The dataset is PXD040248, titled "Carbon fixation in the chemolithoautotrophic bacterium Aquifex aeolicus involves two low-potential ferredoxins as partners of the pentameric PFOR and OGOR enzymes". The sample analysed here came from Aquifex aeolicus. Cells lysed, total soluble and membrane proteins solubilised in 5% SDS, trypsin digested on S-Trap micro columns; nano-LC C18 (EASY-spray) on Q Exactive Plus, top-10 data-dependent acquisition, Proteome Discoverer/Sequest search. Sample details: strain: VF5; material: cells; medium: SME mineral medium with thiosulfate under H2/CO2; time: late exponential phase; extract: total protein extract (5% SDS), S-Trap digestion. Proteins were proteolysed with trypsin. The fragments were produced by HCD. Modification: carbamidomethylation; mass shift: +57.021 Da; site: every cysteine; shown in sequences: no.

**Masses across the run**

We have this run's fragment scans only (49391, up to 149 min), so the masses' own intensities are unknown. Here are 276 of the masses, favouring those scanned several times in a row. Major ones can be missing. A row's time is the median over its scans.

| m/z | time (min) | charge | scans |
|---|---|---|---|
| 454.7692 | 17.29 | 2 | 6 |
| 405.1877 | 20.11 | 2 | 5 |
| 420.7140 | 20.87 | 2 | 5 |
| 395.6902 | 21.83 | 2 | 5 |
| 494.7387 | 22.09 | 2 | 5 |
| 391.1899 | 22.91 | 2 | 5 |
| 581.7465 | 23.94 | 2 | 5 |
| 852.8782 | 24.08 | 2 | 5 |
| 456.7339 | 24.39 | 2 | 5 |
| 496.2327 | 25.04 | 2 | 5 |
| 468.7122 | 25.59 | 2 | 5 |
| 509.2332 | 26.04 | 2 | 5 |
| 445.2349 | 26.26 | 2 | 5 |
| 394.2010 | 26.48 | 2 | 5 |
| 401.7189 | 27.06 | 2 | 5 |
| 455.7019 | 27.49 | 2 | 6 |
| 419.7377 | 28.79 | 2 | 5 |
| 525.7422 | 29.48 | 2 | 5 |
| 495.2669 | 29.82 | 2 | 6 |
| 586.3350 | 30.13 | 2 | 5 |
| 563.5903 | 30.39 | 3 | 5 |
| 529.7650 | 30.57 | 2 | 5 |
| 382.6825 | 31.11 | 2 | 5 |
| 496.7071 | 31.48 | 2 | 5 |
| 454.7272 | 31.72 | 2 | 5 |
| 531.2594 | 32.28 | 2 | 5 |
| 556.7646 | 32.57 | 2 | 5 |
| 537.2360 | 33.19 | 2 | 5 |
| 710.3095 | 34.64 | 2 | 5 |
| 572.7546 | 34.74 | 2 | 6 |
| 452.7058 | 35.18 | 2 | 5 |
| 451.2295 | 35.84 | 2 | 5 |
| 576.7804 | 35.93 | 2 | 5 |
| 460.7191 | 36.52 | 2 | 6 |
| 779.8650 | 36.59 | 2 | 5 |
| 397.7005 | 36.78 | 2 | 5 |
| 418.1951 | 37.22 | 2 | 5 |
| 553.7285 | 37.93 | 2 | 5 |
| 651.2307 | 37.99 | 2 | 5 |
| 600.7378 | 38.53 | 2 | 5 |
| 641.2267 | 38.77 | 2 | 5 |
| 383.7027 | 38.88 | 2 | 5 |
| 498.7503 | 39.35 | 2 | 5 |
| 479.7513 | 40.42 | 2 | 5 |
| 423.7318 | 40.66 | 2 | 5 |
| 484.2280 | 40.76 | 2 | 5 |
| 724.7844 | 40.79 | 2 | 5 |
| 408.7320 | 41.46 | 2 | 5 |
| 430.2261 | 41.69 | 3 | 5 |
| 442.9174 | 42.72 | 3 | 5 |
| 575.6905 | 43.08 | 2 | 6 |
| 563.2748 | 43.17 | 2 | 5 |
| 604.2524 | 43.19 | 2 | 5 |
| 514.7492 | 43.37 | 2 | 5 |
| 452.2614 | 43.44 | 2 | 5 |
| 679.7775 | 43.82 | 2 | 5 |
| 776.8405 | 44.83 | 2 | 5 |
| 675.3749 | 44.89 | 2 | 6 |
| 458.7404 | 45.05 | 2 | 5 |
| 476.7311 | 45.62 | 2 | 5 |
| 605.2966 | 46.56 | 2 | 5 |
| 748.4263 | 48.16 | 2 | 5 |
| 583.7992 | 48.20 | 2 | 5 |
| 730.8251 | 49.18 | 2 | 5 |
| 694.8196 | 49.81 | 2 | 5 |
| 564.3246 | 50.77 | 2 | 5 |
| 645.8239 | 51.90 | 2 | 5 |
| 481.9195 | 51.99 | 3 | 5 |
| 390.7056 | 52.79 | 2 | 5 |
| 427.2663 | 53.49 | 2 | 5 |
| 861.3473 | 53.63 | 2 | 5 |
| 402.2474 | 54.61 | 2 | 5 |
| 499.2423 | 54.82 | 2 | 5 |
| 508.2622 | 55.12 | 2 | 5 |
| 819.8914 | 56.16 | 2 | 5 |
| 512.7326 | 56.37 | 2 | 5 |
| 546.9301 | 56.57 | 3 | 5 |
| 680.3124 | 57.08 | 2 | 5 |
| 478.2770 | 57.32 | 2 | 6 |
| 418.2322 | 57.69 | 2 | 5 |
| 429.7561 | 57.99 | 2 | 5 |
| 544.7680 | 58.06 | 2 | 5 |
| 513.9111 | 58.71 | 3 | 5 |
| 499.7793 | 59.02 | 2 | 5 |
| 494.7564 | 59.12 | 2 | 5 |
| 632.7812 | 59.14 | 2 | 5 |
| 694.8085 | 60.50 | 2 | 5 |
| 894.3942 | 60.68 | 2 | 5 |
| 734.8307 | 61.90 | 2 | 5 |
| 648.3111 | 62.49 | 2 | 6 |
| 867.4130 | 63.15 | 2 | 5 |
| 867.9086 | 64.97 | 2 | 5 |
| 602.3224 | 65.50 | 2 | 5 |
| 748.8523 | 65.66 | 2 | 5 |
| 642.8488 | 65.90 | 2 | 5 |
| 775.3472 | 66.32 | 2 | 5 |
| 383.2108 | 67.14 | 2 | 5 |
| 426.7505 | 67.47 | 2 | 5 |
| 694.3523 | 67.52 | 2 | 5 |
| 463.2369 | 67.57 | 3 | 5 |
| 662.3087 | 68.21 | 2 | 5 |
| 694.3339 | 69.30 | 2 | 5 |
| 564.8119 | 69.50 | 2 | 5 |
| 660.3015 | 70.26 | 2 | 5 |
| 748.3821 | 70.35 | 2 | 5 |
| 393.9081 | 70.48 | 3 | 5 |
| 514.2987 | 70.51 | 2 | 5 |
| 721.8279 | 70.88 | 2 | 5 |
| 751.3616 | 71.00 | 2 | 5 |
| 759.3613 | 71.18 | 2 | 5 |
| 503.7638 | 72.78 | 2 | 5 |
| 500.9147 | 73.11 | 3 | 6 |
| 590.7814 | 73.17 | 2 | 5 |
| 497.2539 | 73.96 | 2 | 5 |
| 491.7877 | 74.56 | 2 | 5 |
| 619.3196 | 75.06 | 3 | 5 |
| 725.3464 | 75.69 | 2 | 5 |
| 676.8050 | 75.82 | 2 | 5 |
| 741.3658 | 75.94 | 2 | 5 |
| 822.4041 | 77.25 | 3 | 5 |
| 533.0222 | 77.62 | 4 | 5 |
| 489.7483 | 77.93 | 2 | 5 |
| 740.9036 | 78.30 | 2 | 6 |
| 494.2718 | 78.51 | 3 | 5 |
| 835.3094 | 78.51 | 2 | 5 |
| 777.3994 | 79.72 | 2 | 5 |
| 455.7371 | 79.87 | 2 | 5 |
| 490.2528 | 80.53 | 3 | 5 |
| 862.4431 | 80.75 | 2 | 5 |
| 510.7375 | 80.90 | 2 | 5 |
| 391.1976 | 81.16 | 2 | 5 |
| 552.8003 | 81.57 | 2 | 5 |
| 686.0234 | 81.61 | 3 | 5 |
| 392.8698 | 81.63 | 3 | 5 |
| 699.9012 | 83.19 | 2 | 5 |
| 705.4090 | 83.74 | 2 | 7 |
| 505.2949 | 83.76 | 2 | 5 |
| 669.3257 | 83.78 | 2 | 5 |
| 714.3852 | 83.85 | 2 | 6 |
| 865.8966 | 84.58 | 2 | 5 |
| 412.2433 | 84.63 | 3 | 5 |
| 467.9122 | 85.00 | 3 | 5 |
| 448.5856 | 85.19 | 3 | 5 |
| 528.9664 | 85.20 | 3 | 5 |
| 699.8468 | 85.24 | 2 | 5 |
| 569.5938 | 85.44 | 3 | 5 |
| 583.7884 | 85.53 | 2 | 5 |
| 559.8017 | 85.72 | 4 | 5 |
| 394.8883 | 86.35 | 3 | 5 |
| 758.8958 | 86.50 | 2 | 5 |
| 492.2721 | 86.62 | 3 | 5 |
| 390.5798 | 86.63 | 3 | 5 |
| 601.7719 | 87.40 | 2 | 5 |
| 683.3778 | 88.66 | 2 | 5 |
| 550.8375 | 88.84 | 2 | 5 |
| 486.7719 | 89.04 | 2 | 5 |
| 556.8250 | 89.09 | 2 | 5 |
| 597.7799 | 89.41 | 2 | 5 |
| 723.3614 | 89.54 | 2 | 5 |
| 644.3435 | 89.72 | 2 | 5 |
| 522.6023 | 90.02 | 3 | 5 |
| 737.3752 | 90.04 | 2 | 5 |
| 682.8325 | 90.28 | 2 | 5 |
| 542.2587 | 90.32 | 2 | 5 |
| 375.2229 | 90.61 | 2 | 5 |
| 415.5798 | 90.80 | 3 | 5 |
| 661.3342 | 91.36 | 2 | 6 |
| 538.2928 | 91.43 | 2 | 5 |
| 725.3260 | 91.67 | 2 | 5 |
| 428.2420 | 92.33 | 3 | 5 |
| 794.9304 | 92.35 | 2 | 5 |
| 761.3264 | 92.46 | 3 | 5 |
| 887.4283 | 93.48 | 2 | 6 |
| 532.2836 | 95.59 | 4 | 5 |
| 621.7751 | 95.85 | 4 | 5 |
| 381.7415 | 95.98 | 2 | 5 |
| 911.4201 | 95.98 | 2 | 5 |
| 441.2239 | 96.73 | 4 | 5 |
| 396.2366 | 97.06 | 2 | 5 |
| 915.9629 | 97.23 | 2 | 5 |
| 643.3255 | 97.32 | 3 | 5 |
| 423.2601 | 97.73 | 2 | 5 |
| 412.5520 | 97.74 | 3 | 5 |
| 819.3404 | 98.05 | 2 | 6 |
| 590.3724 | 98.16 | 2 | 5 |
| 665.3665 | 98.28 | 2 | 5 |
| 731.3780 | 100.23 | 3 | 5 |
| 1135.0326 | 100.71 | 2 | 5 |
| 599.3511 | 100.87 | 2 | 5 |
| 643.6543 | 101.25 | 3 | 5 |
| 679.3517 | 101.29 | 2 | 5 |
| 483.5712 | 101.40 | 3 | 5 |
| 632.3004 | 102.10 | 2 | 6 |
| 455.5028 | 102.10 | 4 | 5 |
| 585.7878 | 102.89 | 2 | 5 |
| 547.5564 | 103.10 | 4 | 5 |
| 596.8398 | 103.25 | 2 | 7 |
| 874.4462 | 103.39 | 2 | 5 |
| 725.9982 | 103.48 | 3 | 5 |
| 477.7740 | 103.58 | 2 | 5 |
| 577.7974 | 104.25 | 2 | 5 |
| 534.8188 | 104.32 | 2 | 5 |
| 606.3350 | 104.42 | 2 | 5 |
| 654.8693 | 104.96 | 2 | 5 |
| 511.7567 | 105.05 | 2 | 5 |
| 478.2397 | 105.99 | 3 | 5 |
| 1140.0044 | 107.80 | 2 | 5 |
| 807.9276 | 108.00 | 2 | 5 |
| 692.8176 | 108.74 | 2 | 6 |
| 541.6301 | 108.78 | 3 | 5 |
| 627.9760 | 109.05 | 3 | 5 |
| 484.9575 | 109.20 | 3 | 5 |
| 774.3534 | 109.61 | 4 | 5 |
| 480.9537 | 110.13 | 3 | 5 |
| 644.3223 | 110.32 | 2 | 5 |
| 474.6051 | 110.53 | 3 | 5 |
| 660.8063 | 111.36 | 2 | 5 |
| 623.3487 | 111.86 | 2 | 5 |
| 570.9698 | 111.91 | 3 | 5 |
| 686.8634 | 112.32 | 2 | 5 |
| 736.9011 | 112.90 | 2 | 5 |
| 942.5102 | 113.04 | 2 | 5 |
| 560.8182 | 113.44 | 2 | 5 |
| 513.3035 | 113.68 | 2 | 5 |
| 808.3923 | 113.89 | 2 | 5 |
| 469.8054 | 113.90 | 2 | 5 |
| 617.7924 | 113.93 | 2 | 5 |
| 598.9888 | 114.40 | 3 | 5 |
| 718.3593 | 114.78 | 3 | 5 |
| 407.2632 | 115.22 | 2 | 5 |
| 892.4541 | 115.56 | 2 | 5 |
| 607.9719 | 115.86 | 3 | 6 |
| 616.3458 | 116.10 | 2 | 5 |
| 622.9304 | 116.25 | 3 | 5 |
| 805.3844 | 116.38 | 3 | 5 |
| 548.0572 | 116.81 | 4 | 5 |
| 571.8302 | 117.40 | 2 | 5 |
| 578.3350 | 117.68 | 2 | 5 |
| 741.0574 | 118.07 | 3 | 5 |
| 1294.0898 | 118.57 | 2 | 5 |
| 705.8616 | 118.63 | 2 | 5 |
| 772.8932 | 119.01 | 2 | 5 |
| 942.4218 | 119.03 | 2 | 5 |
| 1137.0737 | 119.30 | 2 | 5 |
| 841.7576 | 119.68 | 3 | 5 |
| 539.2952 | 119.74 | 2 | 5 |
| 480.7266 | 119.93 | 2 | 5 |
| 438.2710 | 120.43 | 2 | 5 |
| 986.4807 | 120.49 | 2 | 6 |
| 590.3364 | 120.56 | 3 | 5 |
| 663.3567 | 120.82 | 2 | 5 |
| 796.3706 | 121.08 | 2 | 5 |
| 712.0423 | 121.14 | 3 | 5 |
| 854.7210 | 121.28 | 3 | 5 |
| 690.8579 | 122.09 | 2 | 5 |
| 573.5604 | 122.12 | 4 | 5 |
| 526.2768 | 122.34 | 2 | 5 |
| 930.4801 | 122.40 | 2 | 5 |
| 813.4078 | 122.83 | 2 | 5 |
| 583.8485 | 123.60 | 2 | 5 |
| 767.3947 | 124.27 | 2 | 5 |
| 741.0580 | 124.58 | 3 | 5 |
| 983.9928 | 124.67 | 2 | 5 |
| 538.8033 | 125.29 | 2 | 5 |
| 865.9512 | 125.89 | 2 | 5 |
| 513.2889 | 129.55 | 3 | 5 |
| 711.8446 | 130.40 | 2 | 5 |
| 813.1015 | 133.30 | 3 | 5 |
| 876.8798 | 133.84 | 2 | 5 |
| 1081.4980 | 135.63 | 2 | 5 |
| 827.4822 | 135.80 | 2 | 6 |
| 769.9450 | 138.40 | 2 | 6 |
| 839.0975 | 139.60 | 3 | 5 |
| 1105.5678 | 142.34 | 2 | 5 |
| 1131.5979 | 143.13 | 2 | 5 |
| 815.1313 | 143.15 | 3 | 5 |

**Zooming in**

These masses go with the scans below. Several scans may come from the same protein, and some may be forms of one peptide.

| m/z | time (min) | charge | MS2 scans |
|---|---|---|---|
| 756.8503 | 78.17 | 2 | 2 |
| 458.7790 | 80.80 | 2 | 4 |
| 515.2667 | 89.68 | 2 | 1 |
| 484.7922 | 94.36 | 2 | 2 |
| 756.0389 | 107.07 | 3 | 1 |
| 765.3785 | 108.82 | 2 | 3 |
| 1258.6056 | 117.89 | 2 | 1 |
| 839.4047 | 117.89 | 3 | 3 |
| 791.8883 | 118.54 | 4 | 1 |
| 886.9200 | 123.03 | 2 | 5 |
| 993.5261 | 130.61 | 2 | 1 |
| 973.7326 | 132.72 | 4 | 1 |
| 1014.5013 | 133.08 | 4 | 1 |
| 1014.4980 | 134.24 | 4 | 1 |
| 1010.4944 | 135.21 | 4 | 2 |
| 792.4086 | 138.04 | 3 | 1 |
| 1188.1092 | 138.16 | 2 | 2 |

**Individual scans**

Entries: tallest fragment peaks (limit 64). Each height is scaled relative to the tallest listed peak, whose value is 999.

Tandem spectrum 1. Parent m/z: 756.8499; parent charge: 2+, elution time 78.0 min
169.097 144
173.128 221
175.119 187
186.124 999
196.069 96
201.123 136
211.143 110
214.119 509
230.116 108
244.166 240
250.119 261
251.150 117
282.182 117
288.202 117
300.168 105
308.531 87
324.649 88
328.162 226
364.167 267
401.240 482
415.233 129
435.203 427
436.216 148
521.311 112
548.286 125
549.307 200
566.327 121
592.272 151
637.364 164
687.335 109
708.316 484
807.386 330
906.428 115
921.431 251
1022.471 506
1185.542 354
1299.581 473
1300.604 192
Suggested sequence: NVNYTNVCIAGCK, 99%
Protein: Cyclic dehypoxanthine futalosine synthase (mqnC, O66979)
Labelled peaks:
364.167 y3
435.203 y4
548.286 y5
708.316 y6
807.386 y7
921.431 y8
1022.471 y9
1185.542 y10
1299.581 y11
214.119 b2
328.162 b3
592.272 b5
186.124 a2
300.168 a3

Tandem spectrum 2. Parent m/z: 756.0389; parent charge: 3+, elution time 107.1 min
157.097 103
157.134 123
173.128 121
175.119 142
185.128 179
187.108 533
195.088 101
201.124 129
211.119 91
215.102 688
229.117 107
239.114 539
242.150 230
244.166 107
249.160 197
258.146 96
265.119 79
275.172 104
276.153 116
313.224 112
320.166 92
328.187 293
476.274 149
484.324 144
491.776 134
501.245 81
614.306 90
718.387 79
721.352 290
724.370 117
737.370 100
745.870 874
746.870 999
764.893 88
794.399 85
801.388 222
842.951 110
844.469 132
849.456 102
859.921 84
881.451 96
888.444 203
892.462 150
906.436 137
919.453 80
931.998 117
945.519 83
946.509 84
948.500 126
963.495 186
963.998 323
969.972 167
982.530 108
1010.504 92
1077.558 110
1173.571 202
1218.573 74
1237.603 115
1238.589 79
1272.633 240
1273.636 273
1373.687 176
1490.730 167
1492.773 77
Suggested sequence: DVLYGVEPGVCEVKPGQEYK, 98%
Protein: Bacteriocin (aq_1760, O67639)
Labelled peaks:
721.352 y6
849.456 y7
948.500 y8
1077.558 y9
1237.603 y10
1490.730 y13
745.870 y13(2+)
859.921 y15(2+)
888.444 y16(2+)
969.972 y17(2+)
215.102 b2
328.187 b3
737.370 y13-NH3(2+)
801.388 y14-H2O(2+)
187.108 a2

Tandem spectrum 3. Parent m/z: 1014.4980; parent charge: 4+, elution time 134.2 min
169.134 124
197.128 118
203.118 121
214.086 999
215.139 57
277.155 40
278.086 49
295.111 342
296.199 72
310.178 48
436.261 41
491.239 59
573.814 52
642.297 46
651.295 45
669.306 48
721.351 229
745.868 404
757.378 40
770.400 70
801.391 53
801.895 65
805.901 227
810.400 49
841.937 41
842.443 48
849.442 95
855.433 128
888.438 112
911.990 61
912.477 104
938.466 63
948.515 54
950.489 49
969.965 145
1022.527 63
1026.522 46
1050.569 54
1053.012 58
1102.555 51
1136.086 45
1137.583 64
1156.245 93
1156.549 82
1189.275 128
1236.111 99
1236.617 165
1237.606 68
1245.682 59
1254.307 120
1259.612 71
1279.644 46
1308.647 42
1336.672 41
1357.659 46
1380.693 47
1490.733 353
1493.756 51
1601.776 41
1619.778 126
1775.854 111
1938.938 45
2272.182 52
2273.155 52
Relative to scan 2, this peptide measures about 1788.87 Da heavier. Shared peaks include that scan's y6, y7, y8, y10, y13, y13(2+), y16(2+) and y17(2+).
Suggested sequence: FM(ox)PVVGPFGAGHQVVSYDVLYGVEPGVCEVKPGQEYK, 90%
Protein: Bacteriocin (aq_1760, O67639)
Labelled peaks:
310.178 y2
721.351 y6
849.442 y7
948.515 y8
1237.606 y10
1336.672 y11
1490.733 y13
745.868 y13(2+)
1619.778 y14
810.400 y14(2+)
1775.854 y16
888.438 y16(2+)
1938.938 y17
969.965 y17(2+)
1026.522 y18(2+)
1357.659 y24(2+)
1254.307 y35(3+)
295.111 b2
491.239 b4
770.400 b15(2+)
1601.776 y14-H2O
801.391 y14-H2O(2+)
2273.155 b22-CH4SO
169.134 int. PV-CO
197.128 int. PV
277.155 int. LY
296.199 int. PVV
642.297 int. PGVCEV
801.895 y14-H2O(2+) iso1

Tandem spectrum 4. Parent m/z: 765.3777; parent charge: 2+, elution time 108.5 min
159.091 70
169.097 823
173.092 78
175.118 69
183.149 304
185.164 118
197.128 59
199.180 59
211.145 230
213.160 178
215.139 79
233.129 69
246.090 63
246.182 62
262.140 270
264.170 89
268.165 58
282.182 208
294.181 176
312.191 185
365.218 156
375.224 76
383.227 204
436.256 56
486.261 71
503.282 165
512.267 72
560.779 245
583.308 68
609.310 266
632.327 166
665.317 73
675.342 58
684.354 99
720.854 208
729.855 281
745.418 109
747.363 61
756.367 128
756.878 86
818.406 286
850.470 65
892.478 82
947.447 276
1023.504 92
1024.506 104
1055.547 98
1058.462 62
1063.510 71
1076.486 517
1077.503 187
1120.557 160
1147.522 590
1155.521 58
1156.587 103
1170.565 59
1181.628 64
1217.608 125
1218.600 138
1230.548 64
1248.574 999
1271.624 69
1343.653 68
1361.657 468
Suggested sequence: APLTAEEWEQIDK, 99%
Protein: Bacteriocin (aq_1760, O67639)
Labelled peaks:
262.140 y2
375.224 y3
503.282 y4
632.327 y5
818.406 y6
947.447 y7
1076.486 y8
1147.522 y9
1248.574 y10
1361.657 y11
729.855 y12(2+)
169.097 b2
282.182 b3
383.227 b4
583.308 b6
1155.521 b10
486.261 y4-NH3
1230.548 y10-H2O
1343.653 y11-H2O
720.854 y12-H2O(2+)
264.170 b3-H2O
365.218 b4-H2O
436.256 b5-H2O
756.367 prec-H2O(2+)
173.092 int. TA
183.149 int. PL-CO
197.128 int. LT-H2O
211.145 int. PL
215.139 int. LT
294.181 int. PLT-H2O
312.191 int. PLT
159.091 immonium W

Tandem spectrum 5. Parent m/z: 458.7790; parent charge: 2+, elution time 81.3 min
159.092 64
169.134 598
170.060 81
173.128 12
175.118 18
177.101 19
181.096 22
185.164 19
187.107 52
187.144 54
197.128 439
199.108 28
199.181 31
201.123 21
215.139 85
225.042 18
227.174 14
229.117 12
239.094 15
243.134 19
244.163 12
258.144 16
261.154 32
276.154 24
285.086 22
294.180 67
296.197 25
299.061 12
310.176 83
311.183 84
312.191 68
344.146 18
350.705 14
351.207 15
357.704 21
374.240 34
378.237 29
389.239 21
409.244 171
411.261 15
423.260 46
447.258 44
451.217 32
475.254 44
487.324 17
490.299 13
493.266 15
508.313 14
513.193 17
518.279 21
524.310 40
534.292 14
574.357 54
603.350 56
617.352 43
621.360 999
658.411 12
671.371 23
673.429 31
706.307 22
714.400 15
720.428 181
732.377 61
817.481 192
Suggested sequence: VPVPTLYK, 99%
Protein: Bacteriocin (aq_1760, O67639)
Labelled peaks:
310.176 y2
423.260 y3
524.310 y4
621.360 y5
311.183 y5(2+)
720.428 y6
817.481 y7
409.244 y7(2+)
197.128 b2
296.197 b3
603.350 y5-H2O
169.134 a2
181.096 int. PT-H2O
187.144 int. TL-CO
199.108 int. PT
215.139 int. TL
294.180 int. PVP
312.191 int. PTL
411.261 int. VPTL
475.254 int. PTLY
508.313 int. PVPTL
671.371 int. PVPTLY

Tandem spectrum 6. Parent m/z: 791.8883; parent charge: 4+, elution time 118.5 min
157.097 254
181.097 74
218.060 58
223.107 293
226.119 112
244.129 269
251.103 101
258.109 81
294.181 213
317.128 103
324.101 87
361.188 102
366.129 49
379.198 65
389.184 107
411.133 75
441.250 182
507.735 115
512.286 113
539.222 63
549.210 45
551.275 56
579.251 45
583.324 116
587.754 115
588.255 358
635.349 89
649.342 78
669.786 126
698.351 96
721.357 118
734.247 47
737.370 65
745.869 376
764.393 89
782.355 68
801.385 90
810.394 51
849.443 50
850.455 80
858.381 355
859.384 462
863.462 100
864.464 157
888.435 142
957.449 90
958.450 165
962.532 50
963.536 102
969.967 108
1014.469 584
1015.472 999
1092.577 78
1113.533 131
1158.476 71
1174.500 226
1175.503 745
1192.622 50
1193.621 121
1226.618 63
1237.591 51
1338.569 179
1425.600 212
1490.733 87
Against scan 2, this peptide measures about 898.43 Da heavier. Recurring here: scan 2's y6, y7, y10, y13, y13(2+), y16(2+) and y17(2+). Shifted by that mass: that scan's b2 to 1113.533 (b11 here), b3 to 1226.618 (b12 here).
Suggested sequence: GAGHQVVSYDVLYGVEPGVCEVKPGQEYK, 90%
Protein: Bacteriocin (aq_1760, O67639)
Labelled peaks:
721.357 y6
849.443 y7
1237.591 y10
1490.733 y13
745.869 y13(2+)
810.394 y14(2+)
888.435 y16(2+)
969.967 y17(2+)
649.342 b7
1014.469 b10
507.735 b10(2+)
1113.533 b11
1226.618 b12
801.385 y14-H2O(2+)
317.128 int. GVC
366.129 int. SYD

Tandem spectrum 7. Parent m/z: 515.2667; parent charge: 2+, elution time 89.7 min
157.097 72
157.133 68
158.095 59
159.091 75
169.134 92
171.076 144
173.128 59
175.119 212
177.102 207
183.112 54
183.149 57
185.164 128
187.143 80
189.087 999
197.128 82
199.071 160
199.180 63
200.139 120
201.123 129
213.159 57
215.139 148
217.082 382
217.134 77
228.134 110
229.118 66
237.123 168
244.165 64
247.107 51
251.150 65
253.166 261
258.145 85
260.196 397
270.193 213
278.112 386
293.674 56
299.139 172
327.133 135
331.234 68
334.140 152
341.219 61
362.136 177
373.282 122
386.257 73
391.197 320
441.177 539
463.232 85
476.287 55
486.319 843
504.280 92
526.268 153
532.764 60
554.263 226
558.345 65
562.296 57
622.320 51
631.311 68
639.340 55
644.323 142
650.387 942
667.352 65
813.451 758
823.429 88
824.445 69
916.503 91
Suggested sequence: DTYYNIIK, 99%
Protein: Cyclic dehypoxanthine futalosine synthase (mqnC, O66979)
Labelled peaks:
260.196 y2
373.282 y3
244.165 y4(2+)
650.387 y5
813.451 y6
217.082 b2
199.071 b2-H2O
362.136 b3-H2O
189.087 a2
341.219 int. NII
391.197 int. YNI
441.177 int. YYN
504.280 int. YNII
554.263 int. YYNI

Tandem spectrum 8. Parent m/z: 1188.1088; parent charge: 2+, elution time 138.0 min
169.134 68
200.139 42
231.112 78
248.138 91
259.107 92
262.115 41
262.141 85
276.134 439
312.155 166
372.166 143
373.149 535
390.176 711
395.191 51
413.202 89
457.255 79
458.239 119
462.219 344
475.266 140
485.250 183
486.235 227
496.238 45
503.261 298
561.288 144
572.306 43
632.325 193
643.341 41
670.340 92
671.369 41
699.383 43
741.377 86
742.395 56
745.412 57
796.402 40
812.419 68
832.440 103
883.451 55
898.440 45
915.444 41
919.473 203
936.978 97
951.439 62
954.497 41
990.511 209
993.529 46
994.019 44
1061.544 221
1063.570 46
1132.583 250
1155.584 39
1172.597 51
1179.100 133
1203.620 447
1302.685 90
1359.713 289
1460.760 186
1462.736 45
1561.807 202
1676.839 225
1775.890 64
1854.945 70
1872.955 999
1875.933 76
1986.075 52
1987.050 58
Suggested sequence: QFNLPVDTTGVAAAASSLAVAEDK, 99%
Protein: Bacteriocin (aq_1760, O67639)
Labelled peaks:
262.141 y2
462.219 y4
561.288 y5
632.325 y6
745.412 y7
832.440 y8
919.473 y9
990.511 y10
1061.544 y11
1132.583 y12
1203.620 y13
1302.685 y14
1359.713 y15
1460.760 y16
1561.807 y17
1676.839 y18
1775.890 y19
1872.955 y20
936.978 y20(2+)
993.529 y21(2+)
276.134 b2
390.176 b3
503.261 b4
699.383 b6
1172.597 b11
643.341 y14-NH3(2+)
1854.945 y20-H2O
259.107 b2-NH3
372.166 b3-H2O
373.149 b3-NH3
485.250 b4-H2O
486.235 b4-NH3
796.402 b7-H2O
248.138 a2
475.266 a4
1179.100 prec-H2O(2+)
312.155 int. PVD
413.202 int. PVDT

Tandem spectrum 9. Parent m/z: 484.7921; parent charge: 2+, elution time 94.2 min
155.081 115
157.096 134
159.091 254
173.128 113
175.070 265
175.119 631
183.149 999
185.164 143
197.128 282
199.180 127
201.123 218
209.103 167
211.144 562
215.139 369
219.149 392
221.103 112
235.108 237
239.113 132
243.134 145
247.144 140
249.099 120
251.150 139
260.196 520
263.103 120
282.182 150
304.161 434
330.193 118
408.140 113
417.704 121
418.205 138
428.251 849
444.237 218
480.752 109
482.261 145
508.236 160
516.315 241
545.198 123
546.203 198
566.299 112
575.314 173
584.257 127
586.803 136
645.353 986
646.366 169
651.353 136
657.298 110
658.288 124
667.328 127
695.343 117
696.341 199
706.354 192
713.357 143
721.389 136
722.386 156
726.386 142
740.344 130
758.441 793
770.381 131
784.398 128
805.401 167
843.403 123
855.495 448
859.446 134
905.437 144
Suggested sequence: LPIEEVIR, 99%
Protein: Cyclic dehypoxanthine futalosine synthase (mqnC, O66979)
Labelled peaks:
175.119 y1
516.315 y4
645.353 y5
758.441 y6
855.495 y7
428.251 y7(2+)
211.144 b2
183.149 a2

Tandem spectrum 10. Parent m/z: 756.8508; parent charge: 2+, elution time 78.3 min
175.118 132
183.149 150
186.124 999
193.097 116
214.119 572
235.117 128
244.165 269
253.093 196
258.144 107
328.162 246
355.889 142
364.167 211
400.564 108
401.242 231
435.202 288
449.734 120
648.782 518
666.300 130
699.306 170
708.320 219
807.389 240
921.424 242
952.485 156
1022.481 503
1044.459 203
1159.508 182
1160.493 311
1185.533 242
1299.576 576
The same precursor as scan 1 and at about the same time. Shared peaks include that scan's y3, y4, y6, y7, y8, y9, y10 and y11.
Suggested sequence: NVNYTNVCIAGCK, 99%
Protein: Cyclic dehypoxanthine futalosine synthase (mqnC, O66979)
Labelled peaks:
364.167 y3
435.202 y4
708.320 y6
807.389 y7
921.424 y8
1022.481 y9
1185.533 y10
1299.576 y11
214.119 b2
328.162 b3
186.124 a2

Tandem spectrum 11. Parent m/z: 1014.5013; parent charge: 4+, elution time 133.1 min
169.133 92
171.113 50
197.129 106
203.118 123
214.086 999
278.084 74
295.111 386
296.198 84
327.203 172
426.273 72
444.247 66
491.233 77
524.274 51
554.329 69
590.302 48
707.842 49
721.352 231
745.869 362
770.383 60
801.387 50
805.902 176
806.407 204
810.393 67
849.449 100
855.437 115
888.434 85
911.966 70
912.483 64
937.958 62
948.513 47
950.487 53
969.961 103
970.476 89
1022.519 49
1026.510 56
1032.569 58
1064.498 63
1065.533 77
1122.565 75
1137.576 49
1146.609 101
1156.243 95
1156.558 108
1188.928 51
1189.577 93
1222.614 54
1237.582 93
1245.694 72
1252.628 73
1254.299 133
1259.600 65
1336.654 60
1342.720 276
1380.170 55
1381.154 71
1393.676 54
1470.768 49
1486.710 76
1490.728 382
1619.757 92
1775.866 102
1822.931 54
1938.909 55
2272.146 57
The same precursor as scan 3. Shared peaks include scan 3's y14, y14(2+), y16, y16(2+), y17, y17(2+), y18(2+) and y35(3+).
Suggested sequence: FM(ox)PVVGPFGAGHQVVSYDVLYGVEPGVCEVKPGQEYK, 90%
Protein: Bacteriocin (aq_1760, O67639)
Labelled peaks:
721.352 y6
849.449 y7
948.513 y8
1237.582 y10
1336.654 y11
1393.676 y12
1490.728 y13
745.869 y13(2+)
1619.757 y14
810.393 y14(2+)
1775.866 y16
888.434 y16(2+)
1938.909 y17
969.961 y17(2+)
1026.510 y18(2+)
1188.928 y33(3+)
1254.299 y35(3+)
295.111 b2
491.233 b4
590.302 b5
770.383 b15(2+)
801.387 y14-H2O(2+)
296.198 int. PVV
327.203 int. QVV

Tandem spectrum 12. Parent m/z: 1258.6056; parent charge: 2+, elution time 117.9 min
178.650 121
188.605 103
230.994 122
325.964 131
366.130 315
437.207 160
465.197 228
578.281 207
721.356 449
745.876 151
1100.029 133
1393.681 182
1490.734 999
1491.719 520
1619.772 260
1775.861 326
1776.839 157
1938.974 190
Compared with scan 2, the neutral mass is about 250.10 Da heavier. Shared peaks include scan 2's y6, y13 and y13(2+). Moved by the same mass: scan 2's b2 to 465.197 (b4 here), b3 to 578.281 (b5 here).
Suggested sequence: SYDVLYGVEPGVCEVKPGQEYK, 90%
Protein: Bacteriocin (aq_1760, O67639)
Labelled peaks:
721.356 y6
1393.681 y12
1490.734 y13
745.876 y13(2+)
1619.772 y14
1775.861 y16
366.130 b3
465.197 b4
578.281 b5
437.207 a4

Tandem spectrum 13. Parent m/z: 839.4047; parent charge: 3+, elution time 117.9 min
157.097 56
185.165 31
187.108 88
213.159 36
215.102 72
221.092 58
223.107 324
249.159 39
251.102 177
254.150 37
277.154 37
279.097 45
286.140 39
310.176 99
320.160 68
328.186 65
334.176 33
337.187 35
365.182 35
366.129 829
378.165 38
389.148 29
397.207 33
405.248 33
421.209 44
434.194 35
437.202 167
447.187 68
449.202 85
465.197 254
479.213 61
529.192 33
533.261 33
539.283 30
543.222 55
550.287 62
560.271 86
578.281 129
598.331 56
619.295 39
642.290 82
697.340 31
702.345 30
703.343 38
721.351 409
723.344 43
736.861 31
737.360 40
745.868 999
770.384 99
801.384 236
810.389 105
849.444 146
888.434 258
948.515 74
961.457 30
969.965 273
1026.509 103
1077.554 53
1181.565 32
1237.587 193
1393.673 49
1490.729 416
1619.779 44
Same neutral mass as scan 12, at another charge and at about the same time. The peaks in common include that scan's b3, b4, b5, y6, y12, y13, y13(2+) and y14.
Suggested sequence: SYDVLYGVEPGVCEVKPGQEYK, 99%
Protein: Bacteriocin (aq_1760, O67639)
Labelled peaks:
310.176 y2
721.351 y6
849.444 y7
948.515 y8
1077.554 y9
539.283 y9(2+)
1237.587 y10
619.295 y10(2+)
1393.673 y12
697.340 y12(2+)
1490.729 y13
745.868 y13(2+)
1619.779 y14
810.389 y14(2+)
888.434 y16(2+)
969.965 y17(2+)
1026.509 y18(2+)
251.102 b2
366.129 b3
465.197 b4
578.281 b5
421.209 y3-H2O
703.343 y6-H2O
736.861 y13-H2O(2+)
737.360 y13-NH3(2+)
801.384 y14-H2O(2+)
961.457 y17-NH3(2+)
447.187 b4-H2O
560.271 b5-H2O
223.107 a2
437.202 a4
550.287 a5
157.097 int. GV
185.165 int. VL-CO
187.108 int. DV-CO
213.159 int. VL
215.102 int. DV
221.092 int. YG
249.159 int. LY-CO
254.150 int. PGV
277.154 int. LY
279.097 int. YD
286.140 int. GVE
320.160 int. YGV
328.186 int. DVL
334.176 int. LYG
378.165 int. YDV
389.148 int. VCE
449.202 int. YGVE
543.222 int. PGVCE
642.290 int. PGVCEV

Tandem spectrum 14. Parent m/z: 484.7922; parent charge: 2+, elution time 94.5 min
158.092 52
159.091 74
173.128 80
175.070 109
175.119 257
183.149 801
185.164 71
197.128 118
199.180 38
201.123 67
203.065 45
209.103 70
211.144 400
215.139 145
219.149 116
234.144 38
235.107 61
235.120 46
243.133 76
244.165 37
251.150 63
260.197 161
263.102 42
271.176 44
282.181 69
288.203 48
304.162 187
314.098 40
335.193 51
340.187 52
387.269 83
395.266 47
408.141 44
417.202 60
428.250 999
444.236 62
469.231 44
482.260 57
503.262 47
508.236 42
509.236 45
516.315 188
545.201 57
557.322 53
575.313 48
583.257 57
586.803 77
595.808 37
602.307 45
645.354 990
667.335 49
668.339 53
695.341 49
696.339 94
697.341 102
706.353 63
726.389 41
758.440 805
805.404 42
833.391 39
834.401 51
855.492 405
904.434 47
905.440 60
Same precursor as scan 9 and at about the same time. Recurring here: scan 9's b2, y1, y4, y5, y6, y7 and y7(2+).
Suggested sequence: LPIEEVIR, 99%
Protein: Cyclic dehypoxanthine futalosine synthase (mqnC, O66979)
Labelled peaks:
175.119 y1
288.203 y2
387.269 y3
516.315 y4
645.354 y5
758.440 y6
855.492 y7
428.250 y7(2+)
211.144 b2
158.092 y1-NH3
271.176 y2-NH3
183.149 a2
215.139 int. IE-CO
243.133 int. IE
340.187 int. PIE
469.231 int. PIEE

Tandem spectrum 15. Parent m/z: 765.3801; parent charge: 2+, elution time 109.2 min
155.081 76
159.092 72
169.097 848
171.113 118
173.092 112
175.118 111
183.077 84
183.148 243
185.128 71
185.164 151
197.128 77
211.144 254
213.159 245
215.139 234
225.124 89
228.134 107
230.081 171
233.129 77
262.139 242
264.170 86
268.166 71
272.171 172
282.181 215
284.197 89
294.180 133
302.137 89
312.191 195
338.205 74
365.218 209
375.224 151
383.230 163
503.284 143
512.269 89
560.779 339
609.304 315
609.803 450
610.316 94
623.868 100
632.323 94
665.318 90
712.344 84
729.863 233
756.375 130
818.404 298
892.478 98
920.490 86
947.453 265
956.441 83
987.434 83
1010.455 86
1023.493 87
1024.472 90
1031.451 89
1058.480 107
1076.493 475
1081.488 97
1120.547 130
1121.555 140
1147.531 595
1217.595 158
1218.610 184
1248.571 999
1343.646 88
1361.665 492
The same precursor as scan 4. The peaks in common include that scan's y5, y6, y7, y8, y9, y10, y11 and y12(2+).
Suggested sequence: APLTAEEWEQIDK, 99%
Protein: Bacteriocin (aq_1760, O67639)
Labelled peaks:
262.139 y2
375.224 y3
503.284 y4
632.323 y5
818.404 y6
947.453 y7
1076.493 y8
1147.531 y9
1248.571 y10
1361.665 y11
729.863 y12(2+)
169.097 b2
282.181 b3
383.230 b4
712.344 b7
1058.480 y8-H2O
1343.646 y11-H2O
264.170 b3-H2O
365.218 b4-H2O
756.375 prec-H2O(2+)
155.081 int. TA-H2O
173.092 int. TA
183.148 int. PL-CO
197.128 int. LT-H2O
211.144 int. PL
215.139 int. LT
294.180 int. PLT-H2O
302.137 int. TAE
312.191 int. PLT
512.269 int. PLTAE
159.092 immonium W

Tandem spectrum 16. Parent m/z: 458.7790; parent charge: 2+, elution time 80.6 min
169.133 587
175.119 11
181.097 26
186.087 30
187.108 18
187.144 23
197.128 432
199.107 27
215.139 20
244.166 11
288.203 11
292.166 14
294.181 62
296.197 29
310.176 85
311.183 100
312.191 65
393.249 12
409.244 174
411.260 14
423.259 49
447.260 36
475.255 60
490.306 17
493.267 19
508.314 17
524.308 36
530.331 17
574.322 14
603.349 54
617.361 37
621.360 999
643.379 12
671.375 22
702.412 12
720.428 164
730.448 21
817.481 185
Same precursor as scan 5. Shared peaks include that scan's y2, y3, y4, y5, y5(2+), y6, y7 and y7(2+).
Suggested sequence: VPVPTLYK, 99%
Protein: Bacteriocin (aq_1760, O67639)
Labelled peaks:
310.176 y2
423.259 y3
524.308 y4
621.360 y5
311.183 y5(2+)
720.428 y6
817.481 y7
409.244 y7(2+)
197.128 b2
296.197 b3
393.249 b4
292.166 y2-H2O
603.349 y5-H2O
702.412 y6-H2O
169.133 a2
181.097 int. PT-H2O
187.144 int. TL-CO
199.107 int. PT
215.139 int. TL
294.181 int. PVP
312.191 int. PTL
411.260 int. VPTL
475.255 int. PTLY
508.314 int. PVPTL
671.375 int. PVPTLY

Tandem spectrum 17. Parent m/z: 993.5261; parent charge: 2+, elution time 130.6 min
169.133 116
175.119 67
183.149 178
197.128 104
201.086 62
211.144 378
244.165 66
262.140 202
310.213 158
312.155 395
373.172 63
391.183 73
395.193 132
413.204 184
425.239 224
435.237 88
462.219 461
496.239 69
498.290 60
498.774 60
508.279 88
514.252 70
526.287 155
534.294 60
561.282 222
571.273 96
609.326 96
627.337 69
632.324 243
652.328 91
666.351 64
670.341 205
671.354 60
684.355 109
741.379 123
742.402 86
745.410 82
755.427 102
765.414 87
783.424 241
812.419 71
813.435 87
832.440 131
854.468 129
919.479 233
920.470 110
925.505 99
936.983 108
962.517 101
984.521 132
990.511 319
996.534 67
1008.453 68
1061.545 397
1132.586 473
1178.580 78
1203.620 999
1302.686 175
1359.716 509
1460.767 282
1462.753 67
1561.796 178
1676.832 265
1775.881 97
Relative to scan 8, this peptide measures about 389.17 Da lighter. The peaks in common include that scan's y12, y13, y14, y15, y16, y17, y18 and y20(2+). Shifted by that mass: scan 8's b6 to 310.213 (b3 here), b11 to 783.424 (b8 here).
Suggested sequence: LPVDTTGVAAAASSLAVAEDK, 99%
Protein: Bacteriocin (aq_1760, O67639)
Labelled peaks:
262.140 y2
391.183 y3
462.219 y4
561.282 y5
632.324 y6
745.410 y7
832.440 y8
919.479 y9
990.511 y10
1061.545 y11
1132.586 y12
1203.620 y13
1302.686 y14
1359.716 y15
1460.767 y16
1561.796 y17
1676.832 y18
936.983 y20(2+)
211.144 b2
310.213 b3
425.239 b4
526.287 b5
627.337 b6
684.355 b7
783.424 b8
854.468 b9
925.505 b10
996.534 b11
373.172 y3-H2O
671.354 y15-H2O(2+)
508.279 b5-H2O
609.326 b6-H2O
666.351 b7-H2O
765.414 b8-H2O
183.149 a2
498.290 a5
755.427 a8
984.521 prec-H2O(2+)
169.133 int. PV-CO
197.128 int. PV
201.086 int. AE
312.155 int. PVD
413.204 int. PVDT
514.252 int. PVDTT
571.273 int. PVDTTG

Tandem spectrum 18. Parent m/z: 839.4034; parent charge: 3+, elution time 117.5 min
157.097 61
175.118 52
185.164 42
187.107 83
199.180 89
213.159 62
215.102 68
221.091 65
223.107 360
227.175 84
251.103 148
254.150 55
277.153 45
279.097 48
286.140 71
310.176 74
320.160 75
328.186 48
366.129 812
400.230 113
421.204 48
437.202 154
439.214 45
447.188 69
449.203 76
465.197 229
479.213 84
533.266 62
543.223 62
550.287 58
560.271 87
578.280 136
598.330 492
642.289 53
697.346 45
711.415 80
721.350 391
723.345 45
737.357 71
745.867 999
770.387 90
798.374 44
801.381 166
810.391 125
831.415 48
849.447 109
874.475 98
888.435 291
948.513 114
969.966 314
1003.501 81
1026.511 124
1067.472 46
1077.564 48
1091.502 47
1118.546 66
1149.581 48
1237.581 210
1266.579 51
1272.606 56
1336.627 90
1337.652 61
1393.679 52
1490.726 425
The same precursor as scan 13 and at about the same time. Shared peaks include that scan's y12, y12(2+), y13, y13(2+), y14(2+), y16(2+), y17(2+) and y18(2+).
Suggested sequence: SYDVLYGVEPGVCEVKPGQEYK, 99%
Protein: Bacteriocin (aq_1760, O67639)
Labelled peaks:
310.176 y2
439.214 y3
721.350 y6
849.447 y7
948.513 y8
1077.564 y9
1237.581 y10
1393.679 y12
697.346 y12(2+)
1490.726 y13
745.867 y13(2+)
810.391 y14(2+)
888.435 y16(2+)
969.966 y17(2+)
1026.511 y18(2+)
251.103 b2
366.129 b3
465.197 b4
578.280 b5
798.374 b7
421.204 y3-H2O
737.357 y13-NH3(2+)
801.381 y14-H2O(2+)
447.188 b4-H2O
560.271 b5-H2O
223.107 a2
437.202 a4
550.287 a5
157.097 int. GV
185.164 int. VL-CO
187.107 int. DV-CO
213.159 int. VL
215.102 int. DV
221.091 int. YG
254.150 int. PGV
277.153 int. LY
279.097 int. YD
286.140 int. GVE
320.160 int. YGV
328.186 int. DVL
449.203 int. YGVE
543.223 int. PGVCE
642.289 int. PGVCEV

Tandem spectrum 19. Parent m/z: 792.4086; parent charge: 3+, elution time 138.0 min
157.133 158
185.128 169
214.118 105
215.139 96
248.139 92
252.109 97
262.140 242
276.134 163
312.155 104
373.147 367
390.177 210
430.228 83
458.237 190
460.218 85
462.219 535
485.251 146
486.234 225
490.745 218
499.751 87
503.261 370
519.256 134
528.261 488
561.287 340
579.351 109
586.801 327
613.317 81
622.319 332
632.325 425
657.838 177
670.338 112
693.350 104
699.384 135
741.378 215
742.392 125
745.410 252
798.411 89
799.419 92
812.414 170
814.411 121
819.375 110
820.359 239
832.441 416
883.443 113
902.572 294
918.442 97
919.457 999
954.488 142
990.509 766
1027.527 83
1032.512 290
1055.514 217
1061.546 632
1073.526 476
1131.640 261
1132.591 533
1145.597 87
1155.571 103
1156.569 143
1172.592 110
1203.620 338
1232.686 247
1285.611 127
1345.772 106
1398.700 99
Same neutral mass as scan 8, in a different charge state and at about the same time. The peaks in common include that scan's y5, y6, y7, y8, y10, y11, y12 and y13.
Suggested sequence: QFNLPVDTTGVAAAASSLAVAEDK, 99%
Protein: Bacteriocin (aq_1760, O67639)
Labelled peaks:
262.140 y2
462.219 y4
561.287 y5
632.325 y6
745.410 y7
832.441 y8
990.509 y10
1061.546 y11
1132.591 y12
1203.620 y13
276.134 b2
390.177 b3
503.261 b4
699.384 b6
814.411 b7
1073.526 b10
1172.592 b11
373.147 b3-NH3
485.251 b4-H2O
486.234 b4-NH3
1055.514 b10-H2O
1155.571 b11-NH3
248.139 a2
157.133 int. LA-CO
185.128 int. LA
214.118 int. AAA
312.155 int. PVD
1156.569 b11-NH3 iso1
Probably mixed in: NHPEINNVLLTGGDPLILATFK (3+), giving b2 252.109, y5 579.351, b7 819.375, y8 902.572, b8 918.442, y11 1131.640, y12 1232.686, y13 1345.772

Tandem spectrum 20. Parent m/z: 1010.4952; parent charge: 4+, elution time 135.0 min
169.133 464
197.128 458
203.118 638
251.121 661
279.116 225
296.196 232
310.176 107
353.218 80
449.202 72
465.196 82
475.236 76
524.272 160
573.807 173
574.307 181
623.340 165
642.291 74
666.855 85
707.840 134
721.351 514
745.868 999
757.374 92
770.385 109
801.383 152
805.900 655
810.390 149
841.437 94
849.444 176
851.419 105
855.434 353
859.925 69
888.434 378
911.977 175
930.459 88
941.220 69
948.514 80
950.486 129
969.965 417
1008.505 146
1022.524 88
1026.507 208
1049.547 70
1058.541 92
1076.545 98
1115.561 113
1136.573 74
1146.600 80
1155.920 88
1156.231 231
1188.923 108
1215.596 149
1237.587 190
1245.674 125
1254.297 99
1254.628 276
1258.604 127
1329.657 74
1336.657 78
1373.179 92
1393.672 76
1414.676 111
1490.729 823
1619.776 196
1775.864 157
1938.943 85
Relative to scan 3, the neutral mass is about 16.01 Da lighter. Shared peaks include that scan's y13(2+), y14, y14(2+), y16, y16(2+), y17(2+), y18(2+) and y35(3+). Moved by the same mass: scan 3's b4 to 475.236.
Suggested sequence: FMPVVGPFGAGHQVVSYDVLYGVEPGVCEVKPGQEYK, 99%
Protein: Bacteriocin (aq_1760, O67639)
Labelled peaks:
310.176 y2
721.351 y6
849.444 y7
948.514 y8
1237.587 y10
1336.657 y11
1393.672 y12
1490.729 y13
745.868 y13(2+)
1619.776 y14
810.390 y14(2+)
859.925 y15(2+)
1775.864 y16
888.434 y16(2+)
969.965 y17(2+)
1026.507 y18(2+)
1258.604 y22(2+)
1188.923 y33(3+)
1254.297 y35(3+)
279.116 b2
475.236 b4
574.307 b5
801.383 y14-H2O(2+)
251.121 a2
169.133 int. PV-CO
197.128 int. PV
296.196 int. PVV
353.218 int. PVVG
449.202 int. YGVE
465.196 int. VSYD
642.291 int. PGVCEV
1254.628 y35(3+) iso1

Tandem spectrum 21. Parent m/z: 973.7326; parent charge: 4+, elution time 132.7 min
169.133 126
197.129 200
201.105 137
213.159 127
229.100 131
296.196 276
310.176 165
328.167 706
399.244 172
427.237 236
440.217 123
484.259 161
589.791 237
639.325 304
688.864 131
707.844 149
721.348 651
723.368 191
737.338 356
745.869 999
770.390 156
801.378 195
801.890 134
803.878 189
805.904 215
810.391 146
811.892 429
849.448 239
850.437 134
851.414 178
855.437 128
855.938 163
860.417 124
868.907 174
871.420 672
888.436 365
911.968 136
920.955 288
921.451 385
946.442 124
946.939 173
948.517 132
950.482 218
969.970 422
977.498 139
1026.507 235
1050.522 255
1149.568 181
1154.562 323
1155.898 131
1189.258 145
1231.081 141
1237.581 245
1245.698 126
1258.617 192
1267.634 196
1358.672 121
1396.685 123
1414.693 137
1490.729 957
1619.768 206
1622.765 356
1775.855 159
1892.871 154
Against scan 20, the neutral mass is about 147.05 Da lighter. Recurring here: that scan's y13(2+), y14, y14(2+), y16, y16(2+), y17(2+), y18(2+) and y22(2+).
Suggested sequence: MPVVGPFGAGHQVVSYDVLYGVEPGVCEVKPGQEYK, 99%
Protein: Bacteriocin (aq_1760, O67639)
Labelled peaks:
310.176 y2
721.348 y6
849.448 y7
948.517 y8
1237.581 y10
1490.729 y13
745.869 y13(2+)
1619.768 y14
810.391 y14(2+)
1775.855 y16
888.436 y16(2+)
969.970 y17(2+)
1026.507 y18(2+)
1258.617 y22(2+)
1155.898 y32(3+)
229.100 b2
328.167 b3
427.237 b4
484.259 b5
1050.522 b11
589.791 b12(2+)
639.325 b13(2+)
688.864 b14(2+)
871.420 b17(2+)
920.955 b18(2+)
977.498 b19(2+)
801.378 y14-H2O(2+)
851.414 y15-NH3(2+)
723.368 b15-H2O(2+)
201.105 a2
399.244 a4
169.133 int. PV-CO
197.129 int. PV
213.159 int. VL
296.196 int. PVV
921.451 b18(2+) iso1

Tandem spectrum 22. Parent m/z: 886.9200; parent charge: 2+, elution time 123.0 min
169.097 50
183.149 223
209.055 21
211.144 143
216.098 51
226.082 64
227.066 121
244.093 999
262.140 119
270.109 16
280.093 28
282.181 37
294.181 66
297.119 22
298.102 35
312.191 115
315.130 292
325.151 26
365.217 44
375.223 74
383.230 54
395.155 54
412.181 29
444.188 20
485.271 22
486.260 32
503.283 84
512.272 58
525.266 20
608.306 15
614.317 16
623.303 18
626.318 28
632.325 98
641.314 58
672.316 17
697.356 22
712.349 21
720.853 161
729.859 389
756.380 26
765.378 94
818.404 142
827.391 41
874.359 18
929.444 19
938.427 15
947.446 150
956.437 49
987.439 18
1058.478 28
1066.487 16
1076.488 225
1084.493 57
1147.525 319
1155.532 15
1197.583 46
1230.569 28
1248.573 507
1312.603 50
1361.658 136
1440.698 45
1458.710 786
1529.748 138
Against scan 15, the neutral mass is about 243.08 Da heavier. Shared peaks include scan 15's y5, y6, y7, y8, y9, y10, y11 and y12(2+). Shifted by that mass: scan 15's b2 to 412.181 (b4 here), b3 to 525.266 (b5 here), b4 to 626.318 (b6 here).
Suggested sequence: DQAPLTAEEWEQIDK, 99%
Protein: Bacteriocin (aq_1760, O67639)
Labelled peaks:
262.140 y2
375.223 y3
503.283 y4
632.325 y5
818.404 y6
947.446 y7
1076.488 y8
1147.525 y9
1248.573 y10
1361.658 y11
1458.710 y12
729.859 y12(2+)
1529.748 y13
765.378 y13(2+)
244.093 b2
315.130 b3
412.181 b4
525.266 b5
626.318 b6
697.356 b7
485.271 y4-H2O
486.260 y4-NH3
614.317 y5-H2O
929.444 y7-H2O
1058.478 y8-H2O
1230.569 y10-H2O
1440.698 y12-H2O
720.853 y12-H2O(2+)
226.082 b2-H2O
227.066 b2-NH3
297.119 b3-H2O
298.102 b3-NH3
395.155 b4-NH3
608.306 b6-H2O
216.098 a2
169.097 int. AP
183.149 int. PL-CO
211.144 int. PL
282.181 int. APL
294.181 int. PLT-H2O
312.191 int. PLT
383.230 int. APLT
444.188 int. WEQ
512.272 int. PLTAE
641.314 int. PLTAEE

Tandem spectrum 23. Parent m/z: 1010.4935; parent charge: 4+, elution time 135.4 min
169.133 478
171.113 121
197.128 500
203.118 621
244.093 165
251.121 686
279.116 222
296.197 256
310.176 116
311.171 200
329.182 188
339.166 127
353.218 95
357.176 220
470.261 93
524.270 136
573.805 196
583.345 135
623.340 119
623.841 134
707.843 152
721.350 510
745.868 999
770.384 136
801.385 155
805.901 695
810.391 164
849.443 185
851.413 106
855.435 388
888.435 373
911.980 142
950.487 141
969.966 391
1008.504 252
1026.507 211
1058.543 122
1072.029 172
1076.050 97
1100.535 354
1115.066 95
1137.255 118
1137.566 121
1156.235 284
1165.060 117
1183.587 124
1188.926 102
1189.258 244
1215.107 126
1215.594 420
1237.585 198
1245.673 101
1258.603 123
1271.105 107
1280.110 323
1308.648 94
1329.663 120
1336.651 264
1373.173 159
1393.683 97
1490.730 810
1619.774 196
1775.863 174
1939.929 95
Same precursor as scan 20 and at about the same time. The peaks in common include that scan's y14, y14(2+), y16, y16(2+), y17(2+), y18(2+), y22(2+) and y33(3+).
Suggested sequence: FMPVVGPFGAGHQVVSYDVLYGVEPGVCEVKPGQEYK, 90%
Protein: Bacteriocin (aq_1760, O67639)
Labelled peaks:
310.176 y2
721.350 y6
849.443 y7
1237.585 y10
1336.651 y11
1393.683 y12
1490.730 y13
745.868 y13(2+)
1619.774 y14
810.391 y14(2+)
1775.863 y16
888.435 y16(2+)
969.966 y17(2+)
1026.507 y18(2+)
1076.050 y19(2+)
1258.603 y22(2+)
1188.926 y33(3+)
279.116 b2
801.385 y14-H2O(2+)
851.413 y15-NH3(2+)
251.121 a2
169.133 int. PV-CO
197.128 int. PV
296.197 int. PVV
353.218 int. PVVG
1189.258 y33(3+) iso1

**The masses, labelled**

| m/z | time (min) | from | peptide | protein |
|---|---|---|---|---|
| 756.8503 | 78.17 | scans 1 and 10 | NVNYTNVCIAGCK | mqnC |
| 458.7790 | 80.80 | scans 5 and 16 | VPVPTLYK | Bacteriocin (O67639) |
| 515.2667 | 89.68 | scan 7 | DTYYNIIK | mqnC |
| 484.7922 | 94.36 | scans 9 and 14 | LPIEEVIR | mqnC |
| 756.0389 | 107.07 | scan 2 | DVLYGVEPGVCEVKPGQEYK | Bacteriocin (O67639) |
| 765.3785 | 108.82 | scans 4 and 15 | APLTAEEWEQIDK | Bacteriocin (O67639) |
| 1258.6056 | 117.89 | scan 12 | SYDVLYGVEPGVCEVKPGQEYK | Bacteriocin (O67639) |
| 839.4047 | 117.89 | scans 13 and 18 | SYDVLYGVEPGVCEVKPGQEYK | Bacteriocin (O67639) |
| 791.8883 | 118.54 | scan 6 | GAGHQVVSYDVLYGVEPGVCEVKPGQEYK | Bacteriocin (O67639) |
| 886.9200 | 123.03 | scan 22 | DQAPLTAEEWEQIDK | Bacteriocin (O67639) |
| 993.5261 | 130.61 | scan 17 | LPVDTTGVAAAASSLAVAEDK | Bacteriocin (O67639) |
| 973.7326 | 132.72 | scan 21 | MPVVGPFGAGHQVVSYDVLYGVEPGVCEVKPGQEYK | Bacteriocin (O67639) |
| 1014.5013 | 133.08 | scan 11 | FM(ox)PVVGPFGAGHQVVSYDVLYGVEPGVCEVKPGQEYK | Bacteriocin (O67639) |
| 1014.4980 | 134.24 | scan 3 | FM(ox)PVVGPFGAGHQVVSYDVLYGVEPGVCEVKPGQEYK | Bacteriocin (O67639) |
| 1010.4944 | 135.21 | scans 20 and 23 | FMPVVGPFGAGHQVVSYDVLYGVEPGVCEVKPGQEYK | Bacteriocin (O67639) |
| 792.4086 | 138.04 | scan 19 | QFNLPVDTTGVAAAASSLAVAEDK | Bacteriocin (O67639) |
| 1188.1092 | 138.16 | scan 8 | QFNLPVDTTGVAAAASSLAVAEDK | Bacteriocin (O67639) |

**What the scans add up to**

- Scans 1, 7, 9, 10 and 14: 3 peptides of Cyclic dehypoxanthine futalosine synthase (mqnC, O66979). These scans cover residues 60-72, 156-163 and 351-358 of its 361 residues.
- Scans 2, 3, 4, 5, 6, 8, 11, 12, 13, 15, 16, 17, 18, 19, 20, 21, 22 and 23: 10 peptides of Bacteriocin (aq_1760, O67639). These scans cover residues 7-21, 36-72, 85-92 and 106-129 of its 281 residues.